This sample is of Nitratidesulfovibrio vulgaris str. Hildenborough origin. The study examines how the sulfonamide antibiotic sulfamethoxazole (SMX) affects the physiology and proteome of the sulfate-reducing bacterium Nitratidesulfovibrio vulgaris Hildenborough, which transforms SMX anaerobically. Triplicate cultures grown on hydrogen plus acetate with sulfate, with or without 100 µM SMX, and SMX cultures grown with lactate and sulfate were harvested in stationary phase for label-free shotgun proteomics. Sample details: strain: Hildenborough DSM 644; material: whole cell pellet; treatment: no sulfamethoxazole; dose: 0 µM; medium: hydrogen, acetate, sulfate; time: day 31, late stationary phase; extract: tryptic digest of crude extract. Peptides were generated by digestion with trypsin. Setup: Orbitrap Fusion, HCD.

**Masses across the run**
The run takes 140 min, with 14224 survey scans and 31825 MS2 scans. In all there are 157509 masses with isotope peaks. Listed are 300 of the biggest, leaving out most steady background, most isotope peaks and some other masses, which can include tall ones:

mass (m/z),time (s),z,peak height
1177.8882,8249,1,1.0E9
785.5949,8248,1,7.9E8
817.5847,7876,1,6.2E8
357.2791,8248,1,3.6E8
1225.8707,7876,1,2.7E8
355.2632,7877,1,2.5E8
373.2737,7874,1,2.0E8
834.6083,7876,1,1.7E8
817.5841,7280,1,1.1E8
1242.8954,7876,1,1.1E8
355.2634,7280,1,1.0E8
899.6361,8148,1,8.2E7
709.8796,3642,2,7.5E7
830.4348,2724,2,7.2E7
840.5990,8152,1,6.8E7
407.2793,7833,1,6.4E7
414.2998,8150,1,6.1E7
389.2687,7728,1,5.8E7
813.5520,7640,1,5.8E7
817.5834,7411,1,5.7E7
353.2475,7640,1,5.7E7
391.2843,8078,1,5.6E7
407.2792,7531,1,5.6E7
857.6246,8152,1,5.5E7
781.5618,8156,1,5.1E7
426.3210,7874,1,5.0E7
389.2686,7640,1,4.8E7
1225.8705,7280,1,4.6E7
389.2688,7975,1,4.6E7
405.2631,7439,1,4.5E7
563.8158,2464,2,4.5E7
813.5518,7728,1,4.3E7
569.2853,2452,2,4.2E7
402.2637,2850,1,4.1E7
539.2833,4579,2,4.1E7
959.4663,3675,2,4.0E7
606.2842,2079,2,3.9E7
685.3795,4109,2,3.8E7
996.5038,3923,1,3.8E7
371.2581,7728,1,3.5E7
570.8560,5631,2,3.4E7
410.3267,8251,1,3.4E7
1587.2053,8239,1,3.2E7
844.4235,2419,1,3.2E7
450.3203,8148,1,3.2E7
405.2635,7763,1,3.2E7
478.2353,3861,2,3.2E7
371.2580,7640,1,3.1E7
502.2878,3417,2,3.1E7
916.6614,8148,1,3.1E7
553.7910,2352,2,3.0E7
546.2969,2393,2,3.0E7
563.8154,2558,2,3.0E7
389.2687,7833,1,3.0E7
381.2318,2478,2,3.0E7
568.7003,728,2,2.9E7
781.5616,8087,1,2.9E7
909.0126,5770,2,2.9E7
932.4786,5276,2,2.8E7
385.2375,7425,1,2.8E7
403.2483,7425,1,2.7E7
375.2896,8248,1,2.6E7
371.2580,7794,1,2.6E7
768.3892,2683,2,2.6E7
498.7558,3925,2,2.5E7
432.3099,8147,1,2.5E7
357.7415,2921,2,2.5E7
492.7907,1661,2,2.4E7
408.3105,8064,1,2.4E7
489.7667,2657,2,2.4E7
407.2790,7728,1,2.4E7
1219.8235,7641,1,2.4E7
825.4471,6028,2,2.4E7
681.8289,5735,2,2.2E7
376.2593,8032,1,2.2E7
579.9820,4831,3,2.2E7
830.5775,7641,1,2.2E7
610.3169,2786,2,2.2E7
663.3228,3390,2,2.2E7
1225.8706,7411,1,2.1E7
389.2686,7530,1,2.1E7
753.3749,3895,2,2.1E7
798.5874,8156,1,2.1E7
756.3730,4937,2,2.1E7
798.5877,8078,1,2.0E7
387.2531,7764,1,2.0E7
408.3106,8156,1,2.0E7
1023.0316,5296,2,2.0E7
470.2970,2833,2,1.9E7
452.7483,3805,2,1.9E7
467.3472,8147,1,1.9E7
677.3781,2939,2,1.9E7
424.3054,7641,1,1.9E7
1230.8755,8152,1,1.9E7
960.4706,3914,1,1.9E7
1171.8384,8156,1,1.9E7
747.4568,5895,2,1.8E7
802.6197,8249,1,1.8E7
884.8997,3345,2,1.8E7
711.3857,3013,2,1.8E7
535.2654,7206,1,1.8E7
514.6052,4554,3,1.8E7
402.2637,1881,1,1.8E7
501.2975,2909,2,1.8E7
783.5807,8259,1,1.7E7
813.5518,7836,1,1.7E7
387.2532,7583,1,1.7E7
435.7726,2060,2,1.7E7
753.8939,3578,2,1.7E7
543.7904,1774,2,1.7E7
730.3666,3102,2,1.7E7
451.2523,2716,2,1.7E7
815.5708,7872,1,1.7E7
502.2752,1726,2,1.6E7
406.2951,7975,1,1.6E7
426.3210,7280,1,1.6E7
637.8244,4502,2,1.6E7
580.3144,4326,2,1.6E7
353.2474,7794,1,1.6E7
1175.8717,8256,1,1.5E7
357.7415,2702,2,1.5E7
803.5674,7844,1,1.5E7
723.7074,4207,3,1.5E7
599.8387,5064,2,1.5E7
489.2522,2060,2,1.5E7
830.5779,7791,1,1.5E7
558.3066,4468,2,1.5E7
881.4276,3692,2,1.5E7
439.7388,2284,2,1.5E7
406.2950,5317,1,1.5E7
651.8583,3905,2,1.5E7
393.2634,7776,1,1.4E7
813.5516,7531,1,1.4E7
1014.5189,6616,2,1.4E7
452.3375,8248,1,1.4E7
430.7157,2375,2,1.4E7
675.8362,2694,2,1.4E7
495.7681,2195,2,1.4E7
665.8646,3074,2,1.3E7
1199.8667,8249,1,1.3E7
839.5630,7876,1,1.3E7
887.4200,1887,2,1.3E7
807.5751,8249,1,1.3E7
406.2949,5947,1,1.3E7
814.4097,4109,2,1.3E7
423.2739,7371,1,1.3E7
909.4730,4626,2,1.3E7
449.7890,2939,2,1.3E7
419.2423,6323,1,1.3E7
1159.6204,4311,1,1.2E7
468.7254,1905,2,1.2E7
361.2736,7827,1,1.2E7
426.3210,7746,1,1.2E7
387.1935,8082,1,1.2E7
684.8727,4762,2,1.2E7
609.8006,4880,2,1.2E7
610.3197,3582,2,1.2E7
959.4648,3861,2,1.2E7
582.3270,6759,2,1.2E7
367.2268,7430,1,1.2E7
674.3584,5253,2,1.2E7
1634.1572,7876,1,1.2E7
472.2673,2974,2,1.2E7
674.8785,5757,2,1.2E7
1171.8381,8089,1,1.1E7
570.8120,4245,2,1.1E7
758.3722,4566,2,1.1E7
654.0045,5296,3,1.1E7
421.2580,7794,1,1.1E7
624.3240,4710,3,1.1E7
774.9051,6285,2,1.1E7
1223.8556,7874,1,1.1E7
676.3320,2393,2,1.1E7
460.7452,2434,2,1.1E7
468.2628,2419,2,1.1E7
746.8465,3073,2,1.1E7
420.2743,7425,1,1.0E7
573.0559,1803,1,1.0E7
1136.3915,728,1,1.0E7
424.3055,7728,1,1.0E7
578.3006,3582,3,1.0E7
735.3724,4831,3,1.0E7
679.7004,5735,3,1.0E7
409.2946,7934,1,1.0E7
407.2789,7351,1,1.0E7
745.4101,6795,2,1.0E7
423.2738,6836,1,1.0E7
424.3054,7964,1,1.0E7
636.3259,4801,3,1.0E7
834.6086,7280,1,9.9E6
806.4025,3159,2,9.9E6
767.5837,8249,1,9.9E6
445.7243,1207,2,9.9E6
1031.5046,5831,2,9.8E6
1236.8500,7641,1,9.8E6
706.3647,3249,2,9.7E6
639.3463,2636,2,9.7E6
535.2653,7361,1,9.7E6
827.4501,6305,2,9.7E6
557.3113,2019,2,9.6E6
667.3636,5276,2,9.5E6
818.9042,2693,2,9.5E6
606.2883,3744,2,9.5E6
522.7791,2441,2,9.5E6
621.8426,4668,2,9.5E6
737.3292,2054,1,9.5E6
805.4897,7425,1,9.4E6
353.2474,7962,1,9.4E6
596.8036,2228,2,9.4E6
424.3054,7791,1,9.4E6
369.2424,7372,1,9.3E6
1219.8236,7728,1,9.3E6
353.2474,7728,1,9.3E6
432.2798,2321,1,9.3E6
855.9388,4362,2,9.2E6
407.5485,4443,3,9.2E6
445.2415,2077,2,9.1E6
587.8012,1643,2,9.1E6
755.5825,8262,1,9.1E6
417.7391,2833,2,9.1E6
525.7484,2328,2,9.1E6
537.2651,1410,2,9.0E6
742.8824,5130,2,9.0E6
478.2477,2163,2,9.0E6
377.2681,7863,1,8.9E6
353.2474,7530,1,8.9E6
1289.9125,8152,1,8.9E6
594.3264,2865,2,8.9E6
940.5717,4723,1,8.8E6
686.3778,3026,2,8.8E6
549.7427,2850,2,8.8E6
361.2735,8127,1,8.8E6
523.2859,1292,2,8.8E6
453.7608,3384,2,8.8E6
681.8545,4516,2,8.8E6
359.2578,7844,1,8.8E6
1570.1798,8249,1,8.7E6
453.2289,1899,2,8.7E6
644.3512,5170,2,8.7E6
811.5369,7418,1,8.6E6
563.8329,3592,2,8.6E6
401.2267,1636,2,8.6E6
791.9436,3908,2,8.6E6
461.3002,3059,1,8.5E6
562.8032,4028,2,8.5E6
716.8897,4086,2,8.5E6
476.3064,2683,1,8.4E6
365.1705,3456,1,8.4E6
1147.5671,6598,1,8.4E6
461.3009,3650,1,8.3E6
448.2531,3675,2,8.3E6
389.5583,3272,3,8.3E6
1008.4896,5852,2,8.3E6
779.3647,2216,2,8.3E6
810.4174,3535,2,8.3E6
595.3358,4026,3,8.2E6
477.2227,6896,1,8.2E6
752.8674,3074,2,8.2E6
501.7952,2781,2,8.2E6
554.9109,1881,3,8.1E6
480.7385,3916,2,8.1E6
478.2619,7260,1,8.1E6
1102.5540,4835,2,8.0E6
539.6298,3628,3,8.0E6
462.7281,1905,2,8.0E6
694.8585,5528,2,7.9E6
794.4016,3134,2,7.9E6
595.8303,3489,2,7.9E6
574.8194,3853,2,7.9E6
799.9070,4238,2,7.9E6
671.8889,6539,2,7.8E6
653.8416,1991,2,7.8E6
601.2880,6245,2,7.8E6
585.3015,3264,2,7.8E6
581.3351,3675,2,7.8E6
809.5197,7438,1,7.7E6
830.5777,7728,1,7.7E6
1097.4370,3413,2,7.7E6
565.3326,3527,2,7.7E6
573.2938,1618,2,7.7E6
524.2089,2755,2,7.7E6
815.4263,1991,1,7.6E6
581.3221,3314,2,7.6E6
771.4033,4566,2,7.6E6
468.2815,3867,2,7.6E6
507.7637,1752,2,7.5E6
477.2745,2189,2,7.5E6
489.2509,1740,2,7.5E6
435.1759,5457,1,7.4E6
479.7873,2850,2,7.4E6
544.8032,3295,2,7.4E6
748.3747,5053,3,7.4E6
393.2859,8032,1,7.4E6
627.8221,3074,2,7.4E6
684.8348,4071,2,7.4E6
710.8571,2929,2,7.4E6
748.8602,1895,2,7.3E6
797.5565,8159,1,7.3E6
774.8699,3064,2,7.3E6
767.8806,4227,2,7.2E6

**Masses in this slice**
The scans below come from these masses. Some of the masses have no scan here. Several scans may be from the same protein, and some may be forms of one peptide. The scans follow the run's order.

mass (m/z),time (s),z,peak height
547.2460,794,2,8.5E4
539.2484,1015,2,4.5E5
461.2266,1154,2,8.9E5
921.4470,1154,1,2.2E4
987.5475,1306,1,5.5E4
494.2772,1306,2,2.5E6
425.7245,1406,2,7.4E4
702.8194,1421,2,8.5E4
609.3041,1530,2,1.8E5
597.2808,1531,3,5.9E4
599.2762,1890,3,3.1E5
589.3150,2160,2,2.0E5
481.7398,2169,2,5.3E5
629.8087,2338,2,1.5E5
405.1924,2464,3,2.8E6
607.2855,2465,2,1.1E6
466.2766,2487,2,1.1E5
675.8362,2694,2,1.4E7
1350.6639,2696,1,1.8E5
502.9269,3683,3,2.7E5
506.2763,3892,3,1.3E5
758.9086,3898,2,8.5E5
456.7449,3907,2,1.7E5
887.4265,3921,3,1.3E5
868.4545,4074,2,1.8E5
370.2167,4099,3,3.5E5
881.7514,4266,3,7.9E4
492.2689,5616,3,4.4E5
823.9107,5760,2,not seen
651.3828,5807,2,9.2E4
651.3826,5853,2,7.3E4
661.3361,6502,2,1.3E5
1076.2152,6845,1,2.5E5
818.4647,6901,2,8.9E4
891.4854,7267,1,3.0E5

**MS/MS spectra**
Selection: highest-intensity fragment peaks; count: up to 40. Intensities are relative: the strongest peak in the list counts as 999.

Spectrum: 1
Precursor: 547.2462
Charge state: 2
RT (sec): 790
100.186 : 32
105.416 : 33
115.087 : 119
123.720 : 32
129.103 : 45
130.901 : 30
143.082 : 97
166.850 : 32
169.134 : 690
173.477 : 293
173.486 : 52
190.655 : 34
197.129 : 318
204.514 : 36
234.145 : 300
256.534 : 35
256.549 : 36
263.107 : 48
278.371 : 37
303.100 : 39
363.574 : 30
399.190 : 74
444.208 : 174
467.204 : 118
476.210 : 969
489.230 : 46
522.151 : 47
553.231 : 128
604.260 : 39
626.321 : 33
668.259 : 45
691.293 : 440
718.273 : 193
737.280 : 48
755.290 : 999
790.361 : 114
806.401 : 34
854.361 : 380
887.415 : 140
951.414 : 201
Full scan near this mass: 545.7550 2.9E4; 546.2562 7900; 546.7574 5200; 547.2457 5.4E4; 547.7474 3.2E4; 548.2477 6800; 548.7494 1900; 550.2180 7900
Putative peptide: AAPVSDM(ox)GDSK, 99%
Protein: Peptidoglycan-associated lipoprotein (pal, Q726K3)
Fragment matches: a2 115.087, y1-H2O 129.103, b2 143.082, internal-PV-CO 169.134, internal-PV 197.129, y2 234.145, internal-PVSD 399.190, y9-CH4SO(2+) 444.208, y9-H2O(2+) 467.204, y9(2+) 476.210, y5-CH4SO 489.230, y5 553.231, y6-CH4SO 604.260, y6 668.259, y7-CH4SO 691.293, y7-H2O 737.280, y7 755.290, y8-CH4SO 790.361, y8 854.361, y9-CH4SO 887.415, y9 951.414

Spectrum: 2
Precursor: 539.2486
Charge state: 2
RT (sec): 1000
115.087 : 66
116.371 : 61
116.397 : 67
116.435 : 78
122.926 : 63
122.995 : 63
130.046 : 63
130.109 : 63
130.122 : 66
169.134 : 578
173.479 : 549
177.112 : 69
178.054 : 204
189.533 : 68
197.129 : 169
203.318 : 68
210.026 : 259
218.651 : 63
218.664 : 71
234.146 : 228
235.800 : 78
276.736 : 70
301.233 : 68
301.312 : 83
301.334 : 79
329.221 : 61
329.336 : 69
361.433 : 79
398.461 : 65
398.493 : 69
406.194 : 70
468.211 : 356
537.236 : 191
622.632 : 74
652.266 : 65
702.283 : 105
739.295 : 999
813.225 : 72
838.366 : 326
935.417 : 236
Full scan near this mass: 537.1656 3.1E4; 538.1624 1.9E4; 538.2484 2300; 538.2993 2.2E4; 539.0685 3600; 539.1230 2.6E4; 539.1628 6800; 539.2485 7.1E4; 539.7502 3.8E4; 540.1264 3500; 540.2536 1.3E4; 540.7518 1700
Against scan 1, the neutral mass is about 16.00 Da lighter. The peaks in common include that scan's y2. Moved by the same mass: that scan's y5 to 537.236, y6 to 652.266, y7 to 739.295, y8 to 838.366, y9 to 935.417.
Putative peptide: AAPVSDMGDSK, 99%
Protein: Peptidoglycan-associated lipoprotein (pal, Q726K3)
Fragment matches: a2 115.087, internal-PV-CO 169.134, internal-PV 197.129, y2 234.146, y4 406.194, y9(2+) 468.211, y5 537.236, y6 652.266, y7 739.295, y8 838.366, y9 935.417

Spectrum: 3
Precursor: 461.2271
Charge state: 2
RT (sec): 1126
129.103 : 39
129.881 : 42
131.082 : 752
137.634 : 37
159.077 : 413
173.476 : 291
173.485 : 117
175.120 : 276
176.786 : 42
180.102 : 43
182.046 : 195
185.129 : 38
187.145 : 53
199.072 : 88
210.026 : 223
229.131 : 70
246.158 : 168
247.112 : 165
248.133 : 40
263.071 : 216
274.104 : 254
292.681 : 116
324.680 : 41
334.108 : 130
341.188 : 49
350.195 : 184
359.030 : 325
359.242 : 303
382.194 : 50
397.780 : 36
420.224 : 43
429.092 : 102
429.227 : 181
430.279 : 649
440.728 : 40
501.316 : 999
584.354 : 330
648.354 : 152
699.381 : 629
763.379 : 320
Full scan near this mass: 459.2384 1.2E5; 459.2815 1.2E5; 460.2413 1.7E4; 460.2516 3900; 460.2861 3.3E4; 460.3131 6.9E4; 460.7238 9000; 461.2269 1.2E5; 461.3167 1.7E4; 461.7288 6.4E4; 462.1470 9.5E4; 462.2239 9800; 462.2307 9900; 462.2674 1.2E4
Putative peptide: SADM(ox)AALAR, 99%
Protein: Peptidoglycan-associated lipoprotein (pal, Q726K3)
Fragment matches: a2 131.082, b2 159.077, y1 175.120, internal-AL 185.129, y2-NH3 229.131, y2 246.158, internal-DM(ox) 263.071, b3 274.104, y6-CH4SO(2+) 292.681, y6(2+) 324.680, internal-ADM(ox) 334.108, y7-CH4SO(2+) 350.195, y3 359.242, y7(2+) 382.194, p-CH4SO(2+) 429.227, y4 430.279, y5 501.316, y6-CH4SO 584.354, y6 648.354, y7-CH4SO 699.381, y7 763.379

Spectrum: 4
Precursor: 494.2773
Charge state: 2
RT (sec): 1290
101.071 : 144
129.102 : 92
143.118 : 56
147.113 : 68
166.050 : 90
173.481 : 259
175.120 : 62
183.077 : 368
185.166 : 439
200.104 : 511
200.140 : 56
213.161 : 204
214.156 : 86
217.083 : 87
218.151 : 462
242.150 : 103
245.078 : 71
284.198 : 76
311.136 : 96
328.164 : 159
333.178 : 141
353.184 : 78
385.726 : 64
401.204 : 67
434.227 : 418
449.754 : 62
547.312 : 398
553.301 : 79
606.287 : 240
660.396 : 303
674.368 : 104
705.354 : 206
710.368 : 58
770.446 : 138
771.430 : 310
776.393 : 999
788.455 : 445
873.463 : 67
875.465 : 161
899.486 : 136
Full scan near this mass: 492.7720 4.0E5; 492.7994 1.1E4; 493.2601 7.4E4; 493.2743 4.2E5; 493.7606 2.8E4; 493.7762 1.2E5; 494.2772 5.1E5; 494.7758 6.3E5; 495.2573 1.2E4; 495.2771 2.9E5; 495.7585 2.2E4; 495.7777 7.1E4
Putative peptide: AQQIITDAK, 99%
Protein: Peptidoglycan-associated lipoprotein (pal, Q726K3)
Fragment matches: immonium Q 101.071, y1-H2O 129.102, y1 147.113, b2-NH3 183.077, b2 200.104, y2-H2O 200.140, internal-QI-CO 214.156, internal-TD 217.083, y2 218.151, internal-QI 242.150, b3-NH3 311.136, b3 328.164, y3 333.178, y7-H2O(2+) 385.726, internal-ITDA 401.204, y4 434.227, y8-H2O(2+) 449.754, y5 547.312, y6 660.396, y7-H2O 770.446, y7-NH3 771.430, y7 788.455, y8-NH3 899.486

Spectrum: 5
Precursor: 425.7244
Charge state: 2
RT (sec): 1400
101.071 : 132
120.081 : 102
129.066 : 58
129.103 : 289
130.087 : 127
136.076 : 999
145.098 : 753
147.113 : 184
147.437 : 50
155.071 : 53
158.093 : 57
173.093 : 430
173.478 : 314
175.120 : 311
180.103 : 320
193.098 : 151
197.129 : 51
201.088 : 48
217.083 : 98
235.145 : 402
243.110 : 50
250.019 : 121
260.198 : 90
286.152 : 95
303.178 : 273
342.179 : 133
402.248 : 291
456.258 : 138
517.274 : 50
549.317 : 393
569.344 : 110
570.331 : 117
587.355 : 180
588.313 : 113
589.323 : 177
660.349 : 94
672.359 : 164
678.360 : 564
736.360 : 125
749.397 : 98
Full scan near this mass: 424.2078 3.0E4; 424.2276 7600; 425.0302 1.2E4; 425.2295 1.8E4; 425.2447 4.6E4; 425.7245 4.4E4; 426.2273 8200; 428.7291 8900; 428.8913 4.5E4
Putative peptide: TAEFVGAR, 99%
Protein: histidine kinase (DVU_3062, Q726P4)
Fragment matches: internal-GA-CO 101.071, immonium F 120.081, internal-GA 129.066, a2 145.098, y1-NH3 158.093, b2 173.093, y1 175.120, internal-AE 201.088, y3-NH3 286.152, y3 303.178, y4 402.248, y5 549.317, y6-H2O 660.349, y6 678.360, y7 749.397

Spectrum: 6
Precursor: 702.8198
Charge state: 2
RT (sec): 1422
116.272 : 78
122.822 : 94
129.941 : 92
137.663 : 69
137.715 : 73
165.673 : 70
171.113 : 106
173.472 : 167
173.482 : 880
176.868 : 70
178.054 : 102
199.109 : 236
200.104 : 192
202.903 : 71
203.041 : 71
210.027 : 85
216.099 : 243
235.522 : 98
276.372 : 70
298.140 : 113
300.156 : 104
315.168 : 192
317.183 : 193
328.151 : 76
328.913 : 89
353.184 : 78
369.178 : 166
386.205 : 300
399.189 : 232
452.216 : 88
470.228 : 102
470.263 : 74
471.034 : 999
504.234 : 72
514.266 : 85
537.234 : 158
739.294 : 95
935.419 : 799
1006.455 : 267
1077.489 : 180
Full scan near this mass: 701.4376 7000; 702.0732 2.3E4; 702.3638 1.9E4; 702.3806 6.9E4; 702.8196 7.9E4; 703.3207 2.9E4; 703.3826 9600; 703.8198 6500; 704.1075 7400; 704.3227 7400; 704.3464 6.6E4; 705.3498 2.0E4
Relative to scan 2, the neutral mass is about 327.14 Da heavier. Shared peaks include that scan's y5, y7 and y9.
Putative peptide: TPEAAPVSDMGDSK, 90%
Protein: Peptidoglycan-associated lipoprotein (pal, Q726K3)
Fragment matches: a2 171.113, b2 199.109, internal-PEA 298.140, a3 300.156, b3 328.151, internal-PEAA 369.178, b4 399.189, b5-H2O 452.216, b5 470.228, y5 537.234, y7 739.294, y9 935.419, y10 1006.455, y11 1077.489

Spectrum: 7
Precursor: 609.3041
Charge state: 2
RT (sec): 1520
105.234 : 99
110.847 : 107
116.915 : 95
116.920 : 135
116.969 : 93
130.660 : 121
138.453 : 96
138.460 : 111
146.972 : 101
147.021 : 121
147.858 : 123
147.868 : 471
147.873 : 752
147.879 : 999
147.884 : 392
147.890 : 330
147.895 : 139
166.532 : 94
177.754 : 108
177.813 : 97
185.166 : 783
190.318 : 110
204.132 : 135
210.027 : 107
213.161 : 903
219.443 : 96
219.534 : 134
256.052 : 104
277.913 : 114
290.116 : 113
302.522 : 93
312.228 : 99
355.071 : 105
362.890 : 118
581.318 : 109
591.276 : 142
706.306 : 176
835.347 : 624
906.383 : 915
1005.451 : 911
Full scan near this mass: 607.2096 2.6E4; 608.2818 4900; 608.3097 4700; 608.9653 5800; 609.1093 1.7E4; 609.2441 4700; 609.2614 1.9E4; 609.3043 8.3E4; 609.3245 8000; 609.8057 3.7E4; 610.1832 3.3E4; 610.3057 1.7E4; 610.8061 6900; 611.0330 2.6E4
Putative peptide: VLVAEDDDVSR, 99%
Protein: histidine kinase (DVU_3062, Q726P4)
Fragment matches: a2 185.166, b2 213.161, b3 312.228, y5 591.276, y6 706.306, y7 835.347, y8 906.383, y9 1005.451

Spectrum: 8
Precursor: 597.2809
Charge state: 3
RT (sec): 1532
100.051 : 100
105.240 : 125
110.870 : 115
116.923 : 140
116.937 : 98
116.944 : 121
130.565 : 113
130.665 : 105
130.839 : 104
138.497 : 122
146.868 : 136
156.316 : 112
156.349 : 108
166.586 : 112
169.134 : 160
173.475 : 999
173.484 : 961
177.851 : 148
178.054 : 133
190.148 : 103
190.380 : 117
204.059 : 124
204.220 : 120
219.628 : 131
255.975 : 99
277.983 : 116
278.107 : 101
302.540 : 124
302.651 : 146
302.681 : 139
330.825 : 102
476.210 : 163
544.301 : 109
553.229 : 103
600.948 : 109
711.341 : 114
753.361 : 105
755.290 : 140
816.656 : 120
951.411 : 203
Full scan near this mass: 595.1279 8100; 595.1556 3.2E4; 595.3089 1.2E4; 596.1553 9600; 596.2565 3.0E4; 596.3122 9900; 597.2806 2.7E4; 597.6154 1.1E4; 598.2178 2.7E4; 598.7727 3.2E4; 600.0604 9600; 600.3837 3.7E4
Relative to scan 1, the neutral mass is about 696.34 Da heavier. Recurring here: scan 1's y5, y7, y9 and y9(2+).
Putative peptide: QVAATPEAAPVSDM(ox)GDSK, 60%
Protein: Peptidoglycan-associated lipoprotein (pal, Q726K3), if the peptide is right
Fragment matches: y9(2+) 476.210, y5 553.229, y7 755.290, y9 951.411

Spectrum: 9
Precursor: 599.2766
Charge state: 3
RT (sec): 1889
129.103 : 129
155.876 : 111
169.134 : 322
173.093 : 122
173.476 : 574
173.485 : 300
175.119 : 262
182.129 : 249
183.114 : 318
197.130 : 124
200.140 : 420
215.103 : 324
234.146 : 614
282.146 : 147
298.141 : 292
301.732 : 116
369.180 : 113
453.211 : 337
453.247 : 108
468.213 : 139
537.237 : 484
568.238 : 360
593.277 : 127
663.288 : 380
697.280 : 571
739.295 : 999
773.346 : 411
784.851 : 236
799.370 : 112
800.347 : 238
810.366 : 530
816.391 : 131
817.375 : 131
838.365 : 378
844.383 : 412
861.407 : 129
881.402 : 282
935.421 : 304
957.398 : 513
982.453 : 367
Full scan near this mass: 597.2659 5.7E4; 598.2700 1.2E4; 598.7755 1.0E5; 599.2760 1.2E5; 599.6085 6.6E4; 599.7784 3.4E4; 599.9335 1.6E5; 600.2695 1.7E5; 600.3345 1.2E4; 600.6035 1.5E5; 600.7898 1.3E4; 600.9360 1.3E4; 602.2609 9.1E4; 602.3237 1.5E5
Putative peptide: QVAATPEAAPVSDMGDSK, carrying a sodium ion in place of a proton (+21.982 Da) at an undetermined site, 40%
Protein: Peptidoglycan-associated lipoprotein (pal, Q726K3), if the peptide is right
Fragment matches: y1-H2O 129.103, internal-PV-CO 169.134, internal-AT 173.093, internal-PV 197.130, a2 200.140, y2 234.146, b3-NH3 282.146, b5-H2O 453.247, y9(2+) 468.213, y5 537.237, p-H2O(3+) 593.277, y13(2+) 663.288, y7 739.295, b8-NH3 773.346, y16(2+) 784.851, y8 838.365, b9-NH3 844.383, b9 861.407, y9 935.421

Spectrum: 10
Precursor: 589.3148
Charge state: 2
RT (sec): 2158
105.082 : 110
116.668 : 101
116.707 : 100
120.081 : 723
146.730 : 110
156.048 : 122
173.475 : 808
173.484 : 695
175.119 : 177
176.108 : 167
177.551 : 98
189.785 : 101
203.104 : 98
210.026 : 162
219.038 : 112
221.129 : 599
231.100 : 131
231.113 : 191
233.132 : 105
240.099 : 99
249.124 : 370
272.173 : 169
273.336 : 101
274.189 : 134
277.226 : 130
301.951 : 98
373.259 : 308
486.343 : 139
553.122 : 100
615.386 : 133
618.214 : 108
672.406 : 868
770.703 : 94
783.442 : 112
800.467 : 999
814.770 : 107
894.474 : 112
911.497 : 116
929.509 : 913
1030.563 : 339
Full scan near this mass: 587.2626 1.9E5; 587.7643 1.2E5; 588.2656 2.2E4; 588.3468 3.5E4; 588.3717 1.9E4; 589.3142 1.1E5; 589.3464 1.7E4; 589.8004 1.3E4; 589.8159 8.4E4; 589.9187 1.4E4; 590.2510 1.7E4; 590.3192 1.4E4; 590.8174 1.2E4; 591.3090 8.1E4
Putative peptide: FTEQGEIVVR, 99%
Protein: histidine kinase (DVU_3062, Q726P4)
Fragment matches: immonium F 120.081, y1 175.119, internal-TE-CO 203.104, a2 221.129, internal-TE 231.100, b2-H2O 231.113, b2 249.124, y2 274.189, y3 373.259, y4 486.343, y5 615.386, y6 672.406, y7-NH3 783.442, y7 800.467, y8-H2O 911.497, y8 929.509, y9 1030.563

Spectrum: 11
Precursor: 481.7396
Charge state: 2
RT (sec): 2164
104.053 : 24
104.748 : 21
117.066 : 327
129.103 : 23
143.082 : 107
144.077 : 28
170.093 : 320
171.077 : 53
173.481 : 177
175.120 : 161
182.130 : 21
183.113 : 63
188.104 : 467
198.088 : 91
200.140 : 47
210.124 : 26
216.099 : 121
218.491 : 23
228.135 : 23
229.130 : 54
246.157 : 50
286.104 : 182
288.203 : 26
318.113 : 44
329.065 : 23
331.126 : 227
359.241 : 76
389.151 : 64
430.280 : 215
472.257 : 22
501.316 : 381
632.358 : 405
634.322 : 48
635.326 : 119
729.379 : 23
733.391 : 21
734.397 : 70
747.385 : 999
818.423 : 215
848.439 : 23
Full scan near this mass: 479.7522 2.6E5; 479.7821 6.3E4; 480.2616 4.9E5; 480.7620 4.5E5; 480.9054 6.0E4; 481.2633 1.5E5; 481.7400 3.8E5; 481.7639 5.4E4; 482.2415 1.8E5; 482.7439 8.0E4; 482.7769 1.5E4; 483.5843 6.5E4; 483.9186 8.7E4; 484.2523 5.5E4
Relative to scan 3, the neutral mass is about 41.02 Da heavier. Shared peaks include scan 3's y1, y2, y3, y4 and y5.
Putative peptide: (cam)-SADMAALAR, 85%
Protein: Peptidoglycan-associated lipoprotein (pal, Q726K3)
Fragment matches: immonium M 104.053, a1 117.066, internal-AA 143.082, y1 175.120, a2 188.104, b2-H2O 198.088, b2 216.099, y2-NH3 229.130, y2 246.157, internal-ADM 318.113, b3 331.126, y3 359.241, internal-ADMA 389.151, y4 430.280, y5 501.316, y6 632.358, y7-H2O 729.379, y7 747.385, y8 818.423

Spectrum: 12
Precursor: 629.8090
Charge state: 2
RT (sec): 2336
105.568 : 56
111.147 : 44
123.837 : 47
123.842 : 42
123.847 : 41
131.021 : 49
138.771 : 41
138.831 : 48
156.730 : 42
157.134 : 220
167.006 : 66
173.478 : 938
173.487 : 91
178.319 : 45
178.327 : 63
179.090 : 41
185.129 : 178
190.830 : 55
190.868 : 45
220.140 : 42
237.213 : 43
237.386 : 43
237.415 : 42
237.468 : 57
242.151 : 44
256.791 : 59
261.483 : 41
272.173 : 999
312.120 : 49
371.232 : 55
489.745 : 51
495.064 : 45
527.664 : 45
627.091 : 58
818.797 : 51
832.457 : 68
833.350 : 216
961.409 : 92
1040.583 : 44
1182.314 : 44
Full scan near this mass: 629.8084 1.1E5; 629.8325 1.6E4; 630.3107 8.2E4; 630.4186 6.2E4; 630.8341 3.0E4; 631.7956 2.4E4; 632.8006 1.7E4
Putative peptide: AIIQAEMDDPR, 90%
Protein: histidine kinase (DVU_3062, Q726P4)
Fragment matches: a2 157.134, b2 185.129, y2 272.173, y7 833.350, y8 961.409

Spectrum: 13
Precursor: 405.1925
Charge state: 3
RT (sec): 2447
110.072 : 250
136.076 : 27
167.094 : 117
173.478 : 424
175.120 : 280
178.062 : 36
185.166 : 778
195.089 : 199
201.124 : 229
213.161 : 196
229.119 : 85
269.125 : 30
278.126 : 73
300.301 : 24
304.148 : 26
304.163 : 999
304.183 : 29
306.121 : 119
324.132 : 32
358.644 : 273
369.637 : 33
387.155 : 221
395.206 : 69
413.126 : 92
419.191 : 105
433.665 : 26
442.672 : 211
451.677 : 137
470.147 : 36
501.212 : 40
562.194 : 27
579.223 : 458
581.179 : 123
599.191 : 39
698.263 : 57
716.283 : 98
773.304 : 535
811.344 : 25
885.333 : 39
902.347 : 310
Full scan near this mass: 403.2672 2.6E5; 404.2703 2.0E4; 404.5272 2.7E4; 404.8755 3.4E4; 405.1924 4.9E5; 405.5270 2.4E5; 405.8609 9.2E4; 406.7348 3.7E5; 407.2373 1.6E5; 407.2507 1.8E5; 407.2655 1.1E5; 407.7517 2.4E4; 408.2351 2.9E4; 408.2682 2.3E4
Putative peptide: VLVEGHC(cam)DER, 99%
Protein: Peptidoglycan-associated lipoprotein (pal, Q726K3)
Fragment matches: immonium H 110.072, internal-GH-CO 167.094, y1 175.120, a2 185.166, internal-GH 195.089, internal-VE-CO 201.124, b2 213.161, internal-VE 229.119, y2 304.163, internal-EGH-H2O 306.121, internal-EGH 324.132, y5(2+) 358.644, y6(2+) 387.155, internal-HC(cam)D 413.126, y3 419.191, y7-H2O(2+) 442.672, y7(2+) 451.677, internal-GHC(cam)D 470.147, y8(2+) 501.212, y4-NH3 562.194, y4 579.223, y5 716.283, y6 773.304, y7 902.347

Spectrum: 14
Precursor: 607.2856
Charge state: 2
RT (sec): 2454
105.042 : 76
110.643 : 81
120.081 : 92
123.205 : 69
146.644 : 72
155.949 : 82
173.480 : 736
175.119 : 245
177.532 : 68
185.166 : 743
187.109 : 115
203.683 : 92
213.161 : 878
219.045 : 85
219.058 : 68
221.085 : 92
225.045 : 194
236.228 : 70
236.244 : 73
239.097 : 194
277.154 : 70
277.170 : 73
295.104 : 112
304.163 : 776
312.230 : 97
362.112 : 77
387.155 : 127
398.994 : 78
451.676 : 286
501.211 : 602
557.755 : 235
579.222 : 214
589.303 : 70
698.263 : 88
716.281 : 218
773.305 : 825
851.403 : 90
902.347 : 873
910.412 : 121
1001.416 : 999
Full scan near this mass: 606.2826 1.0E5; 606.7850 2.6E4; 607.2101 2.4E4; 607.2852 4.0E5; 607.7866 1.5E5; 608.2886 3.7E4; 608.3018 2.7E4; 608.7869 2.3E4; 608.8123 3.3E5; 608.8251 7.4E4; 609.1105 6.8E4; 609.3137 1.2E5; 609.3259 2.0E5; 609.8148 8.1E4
The same neutral mass as scan 13, at another charge and at about the same time. Recurring here: that scan's y2, y4, y5, y6, y6(2+), y7, y7(2+) and y8(2+).
Putative peptide: VLVEGHC(cam)DER, 99%
Protein: Peptidoglycan-associated lipoprotein (pal, Q726K3)
Fragment matches: y1 175.119, a2 185.166, b2 213.161, y2 304.163, b3 312.230, y6(2+) 387.155, y7(2+) 451.676, y8(2+) 501.211, y9(2+) 557.755, y4 579.222, y5 716.281, y6 773.305, y7 902.347, b8 910.412, y8 1001.416

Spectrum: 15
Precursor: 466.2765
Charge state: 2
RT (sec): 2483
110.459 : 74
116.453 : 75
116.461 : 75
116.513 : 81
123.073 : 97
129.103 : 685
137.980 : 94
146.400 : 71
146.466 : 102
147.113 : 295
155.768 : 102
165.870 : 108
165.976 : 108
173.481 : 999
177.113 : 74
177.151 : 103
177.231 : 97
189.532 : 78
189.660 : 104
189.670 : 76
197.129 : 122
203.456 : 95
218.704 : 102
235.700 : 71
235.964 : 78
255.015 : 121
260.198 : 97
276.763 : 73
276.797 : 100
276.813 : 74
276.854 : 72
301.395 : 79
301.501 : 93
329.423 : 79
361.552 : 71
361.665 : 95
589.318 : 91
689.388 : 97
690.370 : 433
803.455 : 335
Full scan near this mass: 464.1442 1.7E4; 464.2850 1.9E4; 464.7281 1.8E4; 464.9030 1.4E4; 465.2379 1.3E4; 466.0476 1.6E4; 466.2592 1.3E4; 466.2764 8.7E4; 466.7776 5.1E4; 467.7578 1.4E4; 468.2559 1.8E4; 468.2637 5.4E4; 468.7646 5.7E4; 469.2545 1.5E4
Putative peptide: KLTAEELK, 99%
Protein: Large ribosomal subunit protein uL29 (rpmC, Q72CH2)
Fragment matches: y1-H2O 129.103, y1 147.113, y2 260.198, y5 589.318, y6 690.370, y7 803.455

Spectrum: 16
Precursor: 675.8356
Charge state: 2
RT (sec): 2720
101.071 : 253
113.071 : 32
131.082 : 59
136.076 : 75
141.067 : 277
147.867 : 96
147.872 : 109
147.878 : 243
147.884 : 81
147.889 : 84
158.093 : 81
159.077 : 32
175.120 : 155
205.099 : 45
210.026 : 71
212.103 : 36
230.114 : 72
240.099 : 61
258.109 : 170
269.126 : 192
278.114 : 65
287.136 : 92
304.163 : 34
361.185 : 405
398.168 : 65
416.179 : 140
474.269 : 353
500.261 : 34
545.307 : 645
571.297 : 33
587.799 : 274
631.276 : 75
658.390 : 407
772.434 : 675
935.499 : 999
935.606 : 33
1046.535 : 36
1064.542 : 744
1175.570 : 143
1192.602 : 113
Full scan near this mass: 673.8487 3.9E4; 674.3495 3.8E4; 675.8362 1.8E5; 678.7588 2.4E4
Putative peptide: GTQEYNLALGER, 99%
Protein: Peptidoglycan-associated lipoprotein (pal, Q726K3)
Fragment matches: immonium Q 101.071, a2 131.082, immonium Y 136.076, b2-H2O 141.067, y1-NH3 158.093, b2 159.077, y1 175.120, internal-TQ-H2O 212.103, internal-TQ 230.114, internal-QE-H2O 240.099, internal-QE 258.109, b3-H2O 269.126, internal-YN 278.114, b3 287.136, y2 304.163, y3 361.185, b4-H2O 398.168, b4 416.179, y4 474.269, y5 545.307, y10-H2O(2+) 587.799, y6 658.390, y7 772.434, y8 935.499, y9-H2O 1046.535, y9 1064.542, y10-NH3 1175.570, y10 1192.602

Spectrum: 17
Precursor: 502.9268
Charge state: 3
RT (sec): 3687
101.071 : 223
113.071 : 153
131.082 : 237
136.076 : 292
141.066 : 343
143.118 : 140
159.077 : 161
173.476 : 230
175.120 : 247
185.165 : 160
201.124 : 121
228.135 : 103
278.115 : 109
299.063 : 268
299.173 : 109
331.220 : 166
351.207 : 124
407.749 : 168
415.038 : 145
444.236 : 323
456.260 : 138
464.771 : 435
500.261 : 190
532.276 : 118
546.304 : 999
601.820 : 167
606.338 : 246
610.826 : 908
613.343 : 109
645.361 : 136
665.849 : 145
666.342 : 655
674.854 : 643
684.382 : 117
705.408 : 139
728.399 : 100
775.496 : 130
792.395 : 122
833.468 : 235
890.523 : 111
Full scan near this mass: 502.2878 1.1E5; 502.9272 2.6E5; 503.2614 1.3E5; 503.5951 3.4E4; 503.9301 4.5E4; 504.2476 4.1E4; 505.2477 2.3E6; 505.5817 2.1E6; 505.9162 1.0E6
Putative peptide: GTQEYNLALGERR, 99%
Protein: Peptidoglycan-associated lipoprotein (pal, Q726K3)
Fragment matches: immonium Q 101.071, a2 131.082, immonium Y 136.076, b2-H2O 141.066, b2 159.077, y1 175.120, internal-NL 228.135, internal-YN 278.115, internal-NLA 299.173, y2 331.220, y6(2+) 351.207, y7(2+) 407.749, y8-NH3(2+) 456.260, y8(2+) 464.771, y4-NH3 500.261, y9(2+) 546.304, y10-H2O(2+) 601.820, y10(2+) 610.826, y5-NH3 613.343, y11-H2O(2+) 665.849, y11-NH3(2+) 666.342, y11(2+) 674.854, y6-NH3 684.382

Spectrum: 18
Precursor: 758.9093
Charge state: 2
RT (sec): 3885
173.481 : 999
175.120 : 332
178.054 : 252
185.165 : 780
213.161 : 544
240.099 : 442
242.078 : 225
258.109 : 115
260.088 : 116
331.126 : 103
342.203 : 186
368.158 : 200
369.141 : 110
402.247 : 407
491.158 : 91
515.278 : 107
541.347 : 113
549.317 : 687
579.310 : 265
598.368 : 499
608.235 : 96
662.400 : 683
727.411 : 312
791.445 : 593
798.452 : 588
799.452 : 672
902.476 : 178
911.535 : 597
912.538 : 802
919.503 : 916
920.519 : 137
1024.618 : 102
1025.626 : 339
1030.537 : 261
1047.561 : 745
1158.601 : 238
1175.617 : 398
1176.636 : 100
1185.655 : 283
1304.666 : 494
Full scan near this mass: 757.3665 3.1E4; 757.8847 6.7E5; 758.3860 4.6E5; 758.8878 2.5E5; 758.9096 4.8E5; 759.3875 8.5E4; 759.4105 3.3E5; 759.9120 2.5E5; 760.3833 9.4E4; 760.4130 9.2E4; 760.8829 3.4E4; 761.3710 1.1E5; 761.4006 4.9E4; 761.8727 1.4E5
Putative peptide: LVEQQQELFNLR, 99%
Protein: Large ribosomal subunit protein uL29 (rpmC, Q72CH2)
Fragment matches: y1 175.120, a2 185.165, b2 213.161, internal-EQ-H2O 240.099, internal-EQ 258.109, b3 342.203, y3 402.247, y8-H2O(2+) 515.278, y4 549.317, y9-H2O(2+) 579.310, y5 662.400, y6 791.445, y7-NH3 902.476, y7 919.503, y8-NH3 1030.537, y8 1047.561, y9-NH3 1158.601, y9 1175.617, y10 1304.666
Another precursor seems to contribute: DSGAC(cam)ILAEGPGIVR, charge 2, m/z 757.88; its peaks: b3 260.088, b4 331.126, b5 491.158, y5 541.347, y6 598.368, y7 727.411, y8 798.452, y9 911.535, y10 1024.618

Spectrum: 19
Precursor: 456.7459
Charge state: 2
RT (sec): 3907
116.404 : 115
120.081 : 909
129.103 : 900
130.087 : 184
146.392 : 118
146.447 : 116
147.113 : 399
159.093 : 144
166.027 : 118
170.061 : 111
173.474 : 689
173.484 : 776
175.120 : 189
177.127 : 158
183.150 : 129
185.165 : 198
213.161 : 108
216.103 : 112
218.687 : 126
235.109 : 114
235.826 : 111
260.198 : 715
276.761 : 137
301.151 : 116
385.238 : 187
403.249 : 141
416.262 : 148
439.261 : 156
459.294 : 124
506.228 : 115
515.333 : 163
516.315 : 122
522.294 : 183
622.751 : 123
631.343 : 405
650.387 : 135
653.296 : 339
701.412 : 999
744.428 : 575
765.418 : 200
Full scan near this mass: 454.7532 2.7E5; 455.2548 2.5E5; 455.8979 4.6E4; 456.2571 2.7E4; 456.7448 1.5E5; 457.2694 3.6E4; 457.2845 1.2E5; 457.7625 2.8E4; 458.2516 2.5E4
Putative peptide: FDKFDLK, 99%
Protein: Peptidoglycan-associated lipoprotein (pal, Q726K3)
Fragment matches: immonium F 120.081, y1-H2O 129.103, y1-NH3 130.087, y1 147.113, a2 235.109, y2 260.198, internal-DKFD 506.228, y4 522.294, y5 650.387, b5 653.296, y6 765.418

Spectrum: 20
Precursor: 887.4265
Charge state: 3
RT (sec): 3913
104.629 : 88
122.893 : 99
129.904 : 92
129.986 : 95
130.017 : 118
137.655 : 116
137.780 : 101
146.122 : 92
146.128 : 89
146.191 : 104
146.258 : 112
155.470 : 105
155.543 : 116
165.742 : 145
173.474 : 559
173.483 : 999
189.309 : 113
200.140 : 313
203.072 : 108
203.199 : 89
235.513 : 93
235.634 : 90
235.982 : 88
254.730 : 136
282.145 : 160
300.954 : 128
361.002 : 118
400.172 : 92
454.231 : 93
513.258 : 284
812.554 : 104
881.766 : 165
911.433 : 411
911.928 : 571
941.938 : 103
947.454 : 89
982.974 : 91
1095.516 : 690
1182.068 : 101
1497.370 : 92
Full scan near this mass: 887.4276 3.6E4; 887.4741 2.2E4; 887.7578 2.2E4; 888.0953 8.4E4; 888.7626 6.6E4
Putative peptide: QVAATPEAAPVSDMGDSKSADMAALAR, 60%
Protein: Peptidoglycan-associated lipoprotein (pal, Q726K3), if the peptide is right
Fragment matches: a2 200.140, b3-NH3 282.145, b5-NH3 454.231, p-NH3(3+) 881.766, y18(2+) 911.433, y18(2+) M+1 911.928, y22(2+) 1095.516

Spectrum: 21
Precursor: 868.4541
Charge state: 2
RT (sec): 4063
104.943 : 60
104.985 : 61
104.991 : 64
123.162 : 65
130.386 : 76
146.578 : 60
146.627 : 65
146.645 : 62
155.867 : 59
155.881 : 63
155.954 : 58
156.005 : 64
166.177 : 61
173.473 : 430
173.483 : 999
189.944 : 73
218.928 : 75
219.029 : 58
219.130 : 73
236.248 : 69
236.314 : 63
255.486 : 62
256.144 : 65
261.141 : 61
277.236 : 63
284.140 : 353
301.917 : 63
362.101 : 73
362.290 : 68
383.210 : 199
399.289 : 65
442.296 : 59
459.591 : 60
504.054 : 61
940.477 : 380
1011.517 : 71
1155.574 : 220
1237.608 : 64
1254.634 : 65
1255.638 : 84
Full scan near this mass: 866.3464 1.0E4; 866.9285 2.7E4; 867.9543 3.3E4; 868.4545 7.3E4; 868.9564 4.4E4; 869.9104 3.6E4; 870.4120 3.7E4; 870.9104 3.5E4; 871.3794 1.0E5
Putative peptide: VVPWVGSAPPDVVEER, 90%
Protein: histidine kinase (DVU_3062, Q726P4)
Fragment matches: y8 940.477, y9 1011.517, y11 1155.574, y12-NH3 1237.608, y12 1254.634, y12 M+1 1255.638

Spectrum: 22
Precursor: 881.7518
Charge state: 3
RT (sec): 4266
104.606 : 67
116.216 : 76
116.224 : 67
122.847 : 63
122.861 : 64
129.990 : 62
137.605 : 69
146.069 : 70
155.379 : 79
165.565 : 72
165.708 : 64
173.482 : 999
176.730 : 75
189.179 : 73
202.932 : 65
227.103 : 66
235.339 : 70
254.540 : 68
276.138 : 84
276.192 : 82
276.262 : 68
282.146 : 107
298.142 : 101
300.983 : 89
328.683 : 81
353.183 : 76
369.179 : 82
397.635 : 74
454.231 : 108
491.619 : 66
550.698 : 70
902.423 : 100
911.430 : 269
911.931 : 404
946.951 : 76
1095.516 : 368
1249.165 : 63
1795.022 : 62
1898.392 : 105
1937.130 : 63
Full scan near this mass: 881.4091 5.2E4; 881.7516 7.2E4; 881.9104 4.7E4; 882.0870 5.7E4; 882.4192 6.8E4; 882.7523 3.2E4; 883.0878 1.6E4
Putative peptide: (pyro)-QVAATPEAAPVSDMGDSKSADMAALAR, 60%
Protein: Peptidoglycan-associated lipoprotein (pal, Q726K3), if the peptide is right
Fragment matches: b3 282.146, internal-PEA 298.142, b4 353.183, internal-PEAA 369.179, b5 454.231, b10-NH3 902.423, y18(2+) 911.430, y18(2+) M+1 911.931, y19(2+) 946.951, y22(2+) 1095.516

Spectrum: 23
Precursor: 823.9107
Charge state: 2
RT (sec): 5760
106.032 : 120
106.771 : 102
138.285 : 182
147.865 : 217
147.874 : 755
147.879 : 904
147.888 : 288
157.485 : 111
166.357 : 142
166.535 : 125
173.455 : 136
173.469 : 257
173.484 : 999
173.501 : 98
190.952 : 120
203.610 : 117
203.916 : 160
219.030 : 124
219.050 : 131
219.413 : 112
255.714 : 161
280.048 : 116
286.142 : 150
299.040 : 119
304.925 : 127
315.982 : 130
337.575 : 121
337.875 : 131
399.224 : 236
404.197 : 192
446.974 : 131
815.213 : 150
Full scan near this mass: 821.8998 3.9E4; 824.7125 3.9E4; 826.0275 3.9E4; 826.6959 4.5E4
Putative peptide: DVALVLDMASDLPC(cam)K, 50%
Protein: histidine kinase (DVU_3062, Q726P4), if the peptide is right
Fragment matches: b3 286.142, b4 399.224, y3 404.197

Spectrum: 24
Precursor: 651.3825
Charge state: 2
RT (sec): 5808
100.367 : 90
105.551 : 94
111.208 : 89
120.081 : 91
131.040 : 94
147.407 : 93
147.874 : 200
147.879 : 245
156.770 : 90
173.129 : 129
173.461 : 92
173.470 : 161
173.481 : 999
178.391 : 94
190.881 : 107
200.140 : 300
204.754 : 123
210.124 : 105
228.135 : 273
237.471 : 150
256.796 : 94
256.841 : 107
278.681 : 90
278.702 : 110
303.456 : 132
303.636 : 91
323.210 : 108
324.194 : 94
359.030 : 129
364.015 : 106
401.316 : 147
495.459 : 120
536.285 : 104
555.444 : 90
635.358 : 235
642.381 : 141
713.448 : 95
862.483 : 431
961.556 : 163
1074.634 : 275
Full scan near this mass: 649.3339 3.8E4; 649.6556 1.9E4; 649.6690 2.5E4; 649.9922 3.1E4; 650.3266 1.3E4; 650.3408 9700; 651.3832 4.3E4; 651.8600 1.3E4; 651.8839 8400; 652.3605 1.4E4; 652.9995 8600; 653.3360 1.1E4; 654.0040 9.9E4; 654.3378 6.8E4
Putative peptide: QVLVNIVGNAFK, 90%
Protein: histidine kinase (DVU_3062, Q726P4)
Fragment matches: immonium F 120.081, a2 200.140, b2-H2O 210.124, b2 228.135, b3-H2O 323.210, b3-NH3 324.194, y5 536.285, y6 635.358, p-H2O(2+) 642.381, y8 862.483, y9 961.556, y10 1074.634

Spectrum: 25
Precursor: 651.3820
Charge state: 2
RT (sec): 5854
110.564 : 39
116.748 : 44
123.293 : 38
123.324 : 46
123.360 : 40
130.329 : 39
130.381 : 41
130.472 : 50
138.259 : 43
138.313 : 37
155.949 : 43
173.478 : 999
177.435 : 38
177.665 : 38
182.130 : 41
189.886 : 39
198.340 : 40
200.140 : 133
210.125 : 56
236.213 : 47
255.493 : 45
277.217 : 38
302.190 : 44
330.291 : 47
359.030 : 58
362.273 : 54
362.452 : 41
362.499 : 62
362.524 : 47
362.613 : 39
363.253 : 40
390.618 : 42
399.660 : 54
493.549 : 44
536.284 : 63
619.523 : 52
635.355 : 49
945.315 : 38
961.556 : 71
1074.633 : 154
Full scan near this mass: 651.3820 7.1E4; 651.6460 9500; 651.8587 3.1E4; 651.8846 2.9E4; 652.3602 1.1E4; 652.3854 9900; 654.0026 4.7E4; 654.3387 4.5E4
The same precursor as scan 24. Recurring here: that scan's y5, y6, y9 and y10.
Putative peptide: QVLVNIVGNAFK, 90%
Protein: histidine kinase (DVU_3062, Q726P4)
Fragment matches: a2 200.140, b2-H2O 210.125, y5 536.284, y6 635.355, y9 961.556, y10 1074.633

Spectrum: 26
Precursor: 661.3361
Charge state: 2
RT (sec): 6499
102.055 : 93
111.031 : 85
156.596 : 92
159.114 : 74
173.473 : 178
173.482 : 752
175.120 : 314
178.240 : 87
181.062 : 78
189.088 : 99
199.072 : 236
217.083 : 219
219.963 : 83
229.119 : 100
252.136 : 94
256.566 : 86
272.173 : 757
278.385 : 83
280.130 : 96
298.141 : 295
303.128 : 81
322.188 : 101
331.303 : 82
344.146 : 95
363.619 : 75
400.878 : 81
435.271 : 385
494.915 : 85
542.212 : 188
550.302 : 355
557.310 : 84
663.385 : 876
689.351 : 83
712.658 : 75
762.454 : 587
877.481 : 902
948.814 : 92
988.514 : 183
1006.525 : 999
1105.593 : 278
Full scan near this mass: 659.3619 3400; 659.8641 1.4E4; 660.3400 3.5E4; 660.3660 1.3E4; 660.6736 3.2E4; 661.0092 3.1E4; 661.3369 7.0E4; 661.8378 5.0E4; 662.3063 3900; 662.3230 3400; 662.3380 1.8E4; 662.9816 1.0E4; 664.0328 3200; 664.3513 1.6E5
Putative peptide: ESVEDVLDLFR, 99%
Protein: histidine kinase (DVU_3062, Q726P4)
Fragment matches: a1 102.055, y1 175.120, a2 189.088, b2-H2O 199.072, b2 217.083, internal-VE 229.119, b3-H2O 298.141, y2 322.188, internal-VED 344.146, y3 435.271, b5-H2O 542.212, y4 550.302, y5 663.385, y6 762.454, y7 877.481, y8-H2O 988.514, y8 1006.525, y9 1105.593

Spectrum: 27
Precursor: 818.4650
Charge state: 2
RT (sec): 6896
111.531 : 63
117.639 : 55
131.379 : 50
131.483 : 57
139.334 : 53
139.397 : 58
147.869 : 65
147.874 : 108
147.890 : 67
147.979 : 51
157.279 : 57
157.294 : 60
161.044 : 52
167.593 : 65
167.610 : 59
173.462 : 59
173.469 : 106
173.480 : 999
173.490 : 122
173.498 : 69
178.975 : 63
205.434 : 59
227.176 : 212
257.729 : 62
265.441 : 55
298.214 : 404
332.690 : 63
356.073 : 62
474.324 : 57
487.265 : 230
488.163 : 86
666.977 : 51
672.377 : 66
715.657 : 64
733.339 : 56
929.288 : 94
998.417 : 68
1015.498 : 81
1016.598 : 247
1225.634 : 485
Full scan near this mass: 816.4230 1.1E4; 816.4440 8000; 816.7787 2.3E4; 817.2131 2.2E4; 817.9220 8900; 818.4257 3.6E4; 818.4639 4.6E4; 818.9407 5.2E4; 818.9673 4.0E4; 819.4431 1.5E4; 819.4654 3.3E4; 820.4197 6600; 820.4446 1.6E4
Putative peptide: LLALPLWNLDGPSAR, 90%
Protein: histidine kinase (DVU_3062, Q726P4)
Fragment matches: b2 227.176, b3 298.214, y5 487.265, y9 1015.498, y11 1225.634

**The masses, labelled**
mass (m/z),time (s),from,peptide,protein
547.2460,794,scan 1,AAPVSDM(ox)GDSK,pal
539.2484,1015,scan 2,AAPVSDMGDSK,pal
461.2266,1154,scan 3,SADM(ox)AALAR,pal
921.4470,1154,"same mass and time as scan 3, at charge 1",SADM(ox)AALAR,pal
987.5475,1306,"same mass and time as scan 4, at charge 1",AQQIITDAK,pal
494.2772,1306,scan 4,AQQIITDAK,pal
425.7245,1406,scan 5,TAEFVGAR,histidine kinase (Q726P4)
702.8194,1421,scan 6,TPEAAPVSDMGDSK,pal
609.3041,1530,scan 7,VLVAEDDDVSR,histidine kinase (Q726P4)
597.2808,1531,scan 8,QVAATPEAAPVSDM(ox)GDSK (uncertain),"pal, if the peptide is right"
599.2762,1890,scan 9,"QVAATPEAAPVSDMGDSK plus a sodium ion in place of a proton (+21.982 Da), site not determined (only a guess)","pal, if the peptide is right"
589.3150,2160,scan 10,FTEQGEIVVR,histidine kinase (Q726P4)
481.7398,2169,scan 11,(cam)-SADMAALAR,pal
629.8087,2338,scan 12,AIIQAEMDDPR,histidine kinase (Q726P4)
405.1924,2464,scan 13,VLVEGHC(cam)DER,pal
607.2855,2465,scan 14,VLVEGHC(cam)DER,pal
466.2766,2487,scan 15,KLTAEELK,rpmC
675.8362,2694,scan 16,GTQEYNLALGER,pal
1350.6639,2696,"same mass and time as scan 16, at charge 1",GTQEYNLALGER,pal
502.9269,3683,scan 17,GTQEYNLALGERR,pal
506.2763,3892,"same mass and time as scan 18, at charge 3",LVEQQQELFNLR,rpmC
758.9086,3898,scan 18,LVEQQQELFNLR,rpmC
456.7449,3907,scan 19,FDKFDLK,pal
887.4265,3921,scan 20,QVAATPEAAPVSDMGDSKSADMAALAR (uncertain),"pal, if the peptide is right"
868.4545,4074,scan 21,VVPWVGSAPPDVVEER,histidine kinase (Q726P4)
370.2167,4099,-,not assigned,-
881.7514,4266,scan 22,(pyro)-QVAATPEAAPVSDMGDSKSADMAALAR (uncertain),"pal, if the peptide is right"
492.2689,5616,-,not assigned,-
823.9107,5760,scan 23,DVALVLDMASDLPC(cam)K (only a guess),"histidine kinase (Q726P4), if the peptide is right"
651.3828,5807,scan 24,QVLVNIVGNAFK,histidine kinase (Q726P4)
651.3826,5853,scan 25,QVLVNIVGNAFK,histidine kinase (Q726P4)
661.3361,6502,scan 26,ESVEDVLDLFR,histidine kinase (Q726P4)
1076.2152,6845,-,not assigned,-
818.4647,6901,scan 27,LLALPLWNLDGPSAR,histidine kinase (Q726P4)
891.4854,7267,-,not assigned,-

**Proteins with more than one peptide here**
- Scans 1, 2, 3, 4, 6, 11, 13, 14, 16, 17 and 19: 8 peptides of Peptidoglycan-associated lipoprotein (pal, Q726K3). These scans cover residues 31-62, 67-73 and 95-117 of its 167 residues. Scans 8, 9, 20 and 22 may belong here too.
- Scans 5, 7, 10, 12, 21, 24, 25, 26 and 27: 8 peptides of histidine kinase (DVU_3062, Q726P4). These scans cover residues 60-85, 110-125, 249-256, 343-353, 384-405 and 699-709 of its 1080 residues. Scan 23 may belong here too.
- Scans 15 and 18: 2 peptides of Large ribosomal subunit protein uL29 (rpmC, Q72CH2). These scans cover residues 8-15 and 18-29 of its 61 residues.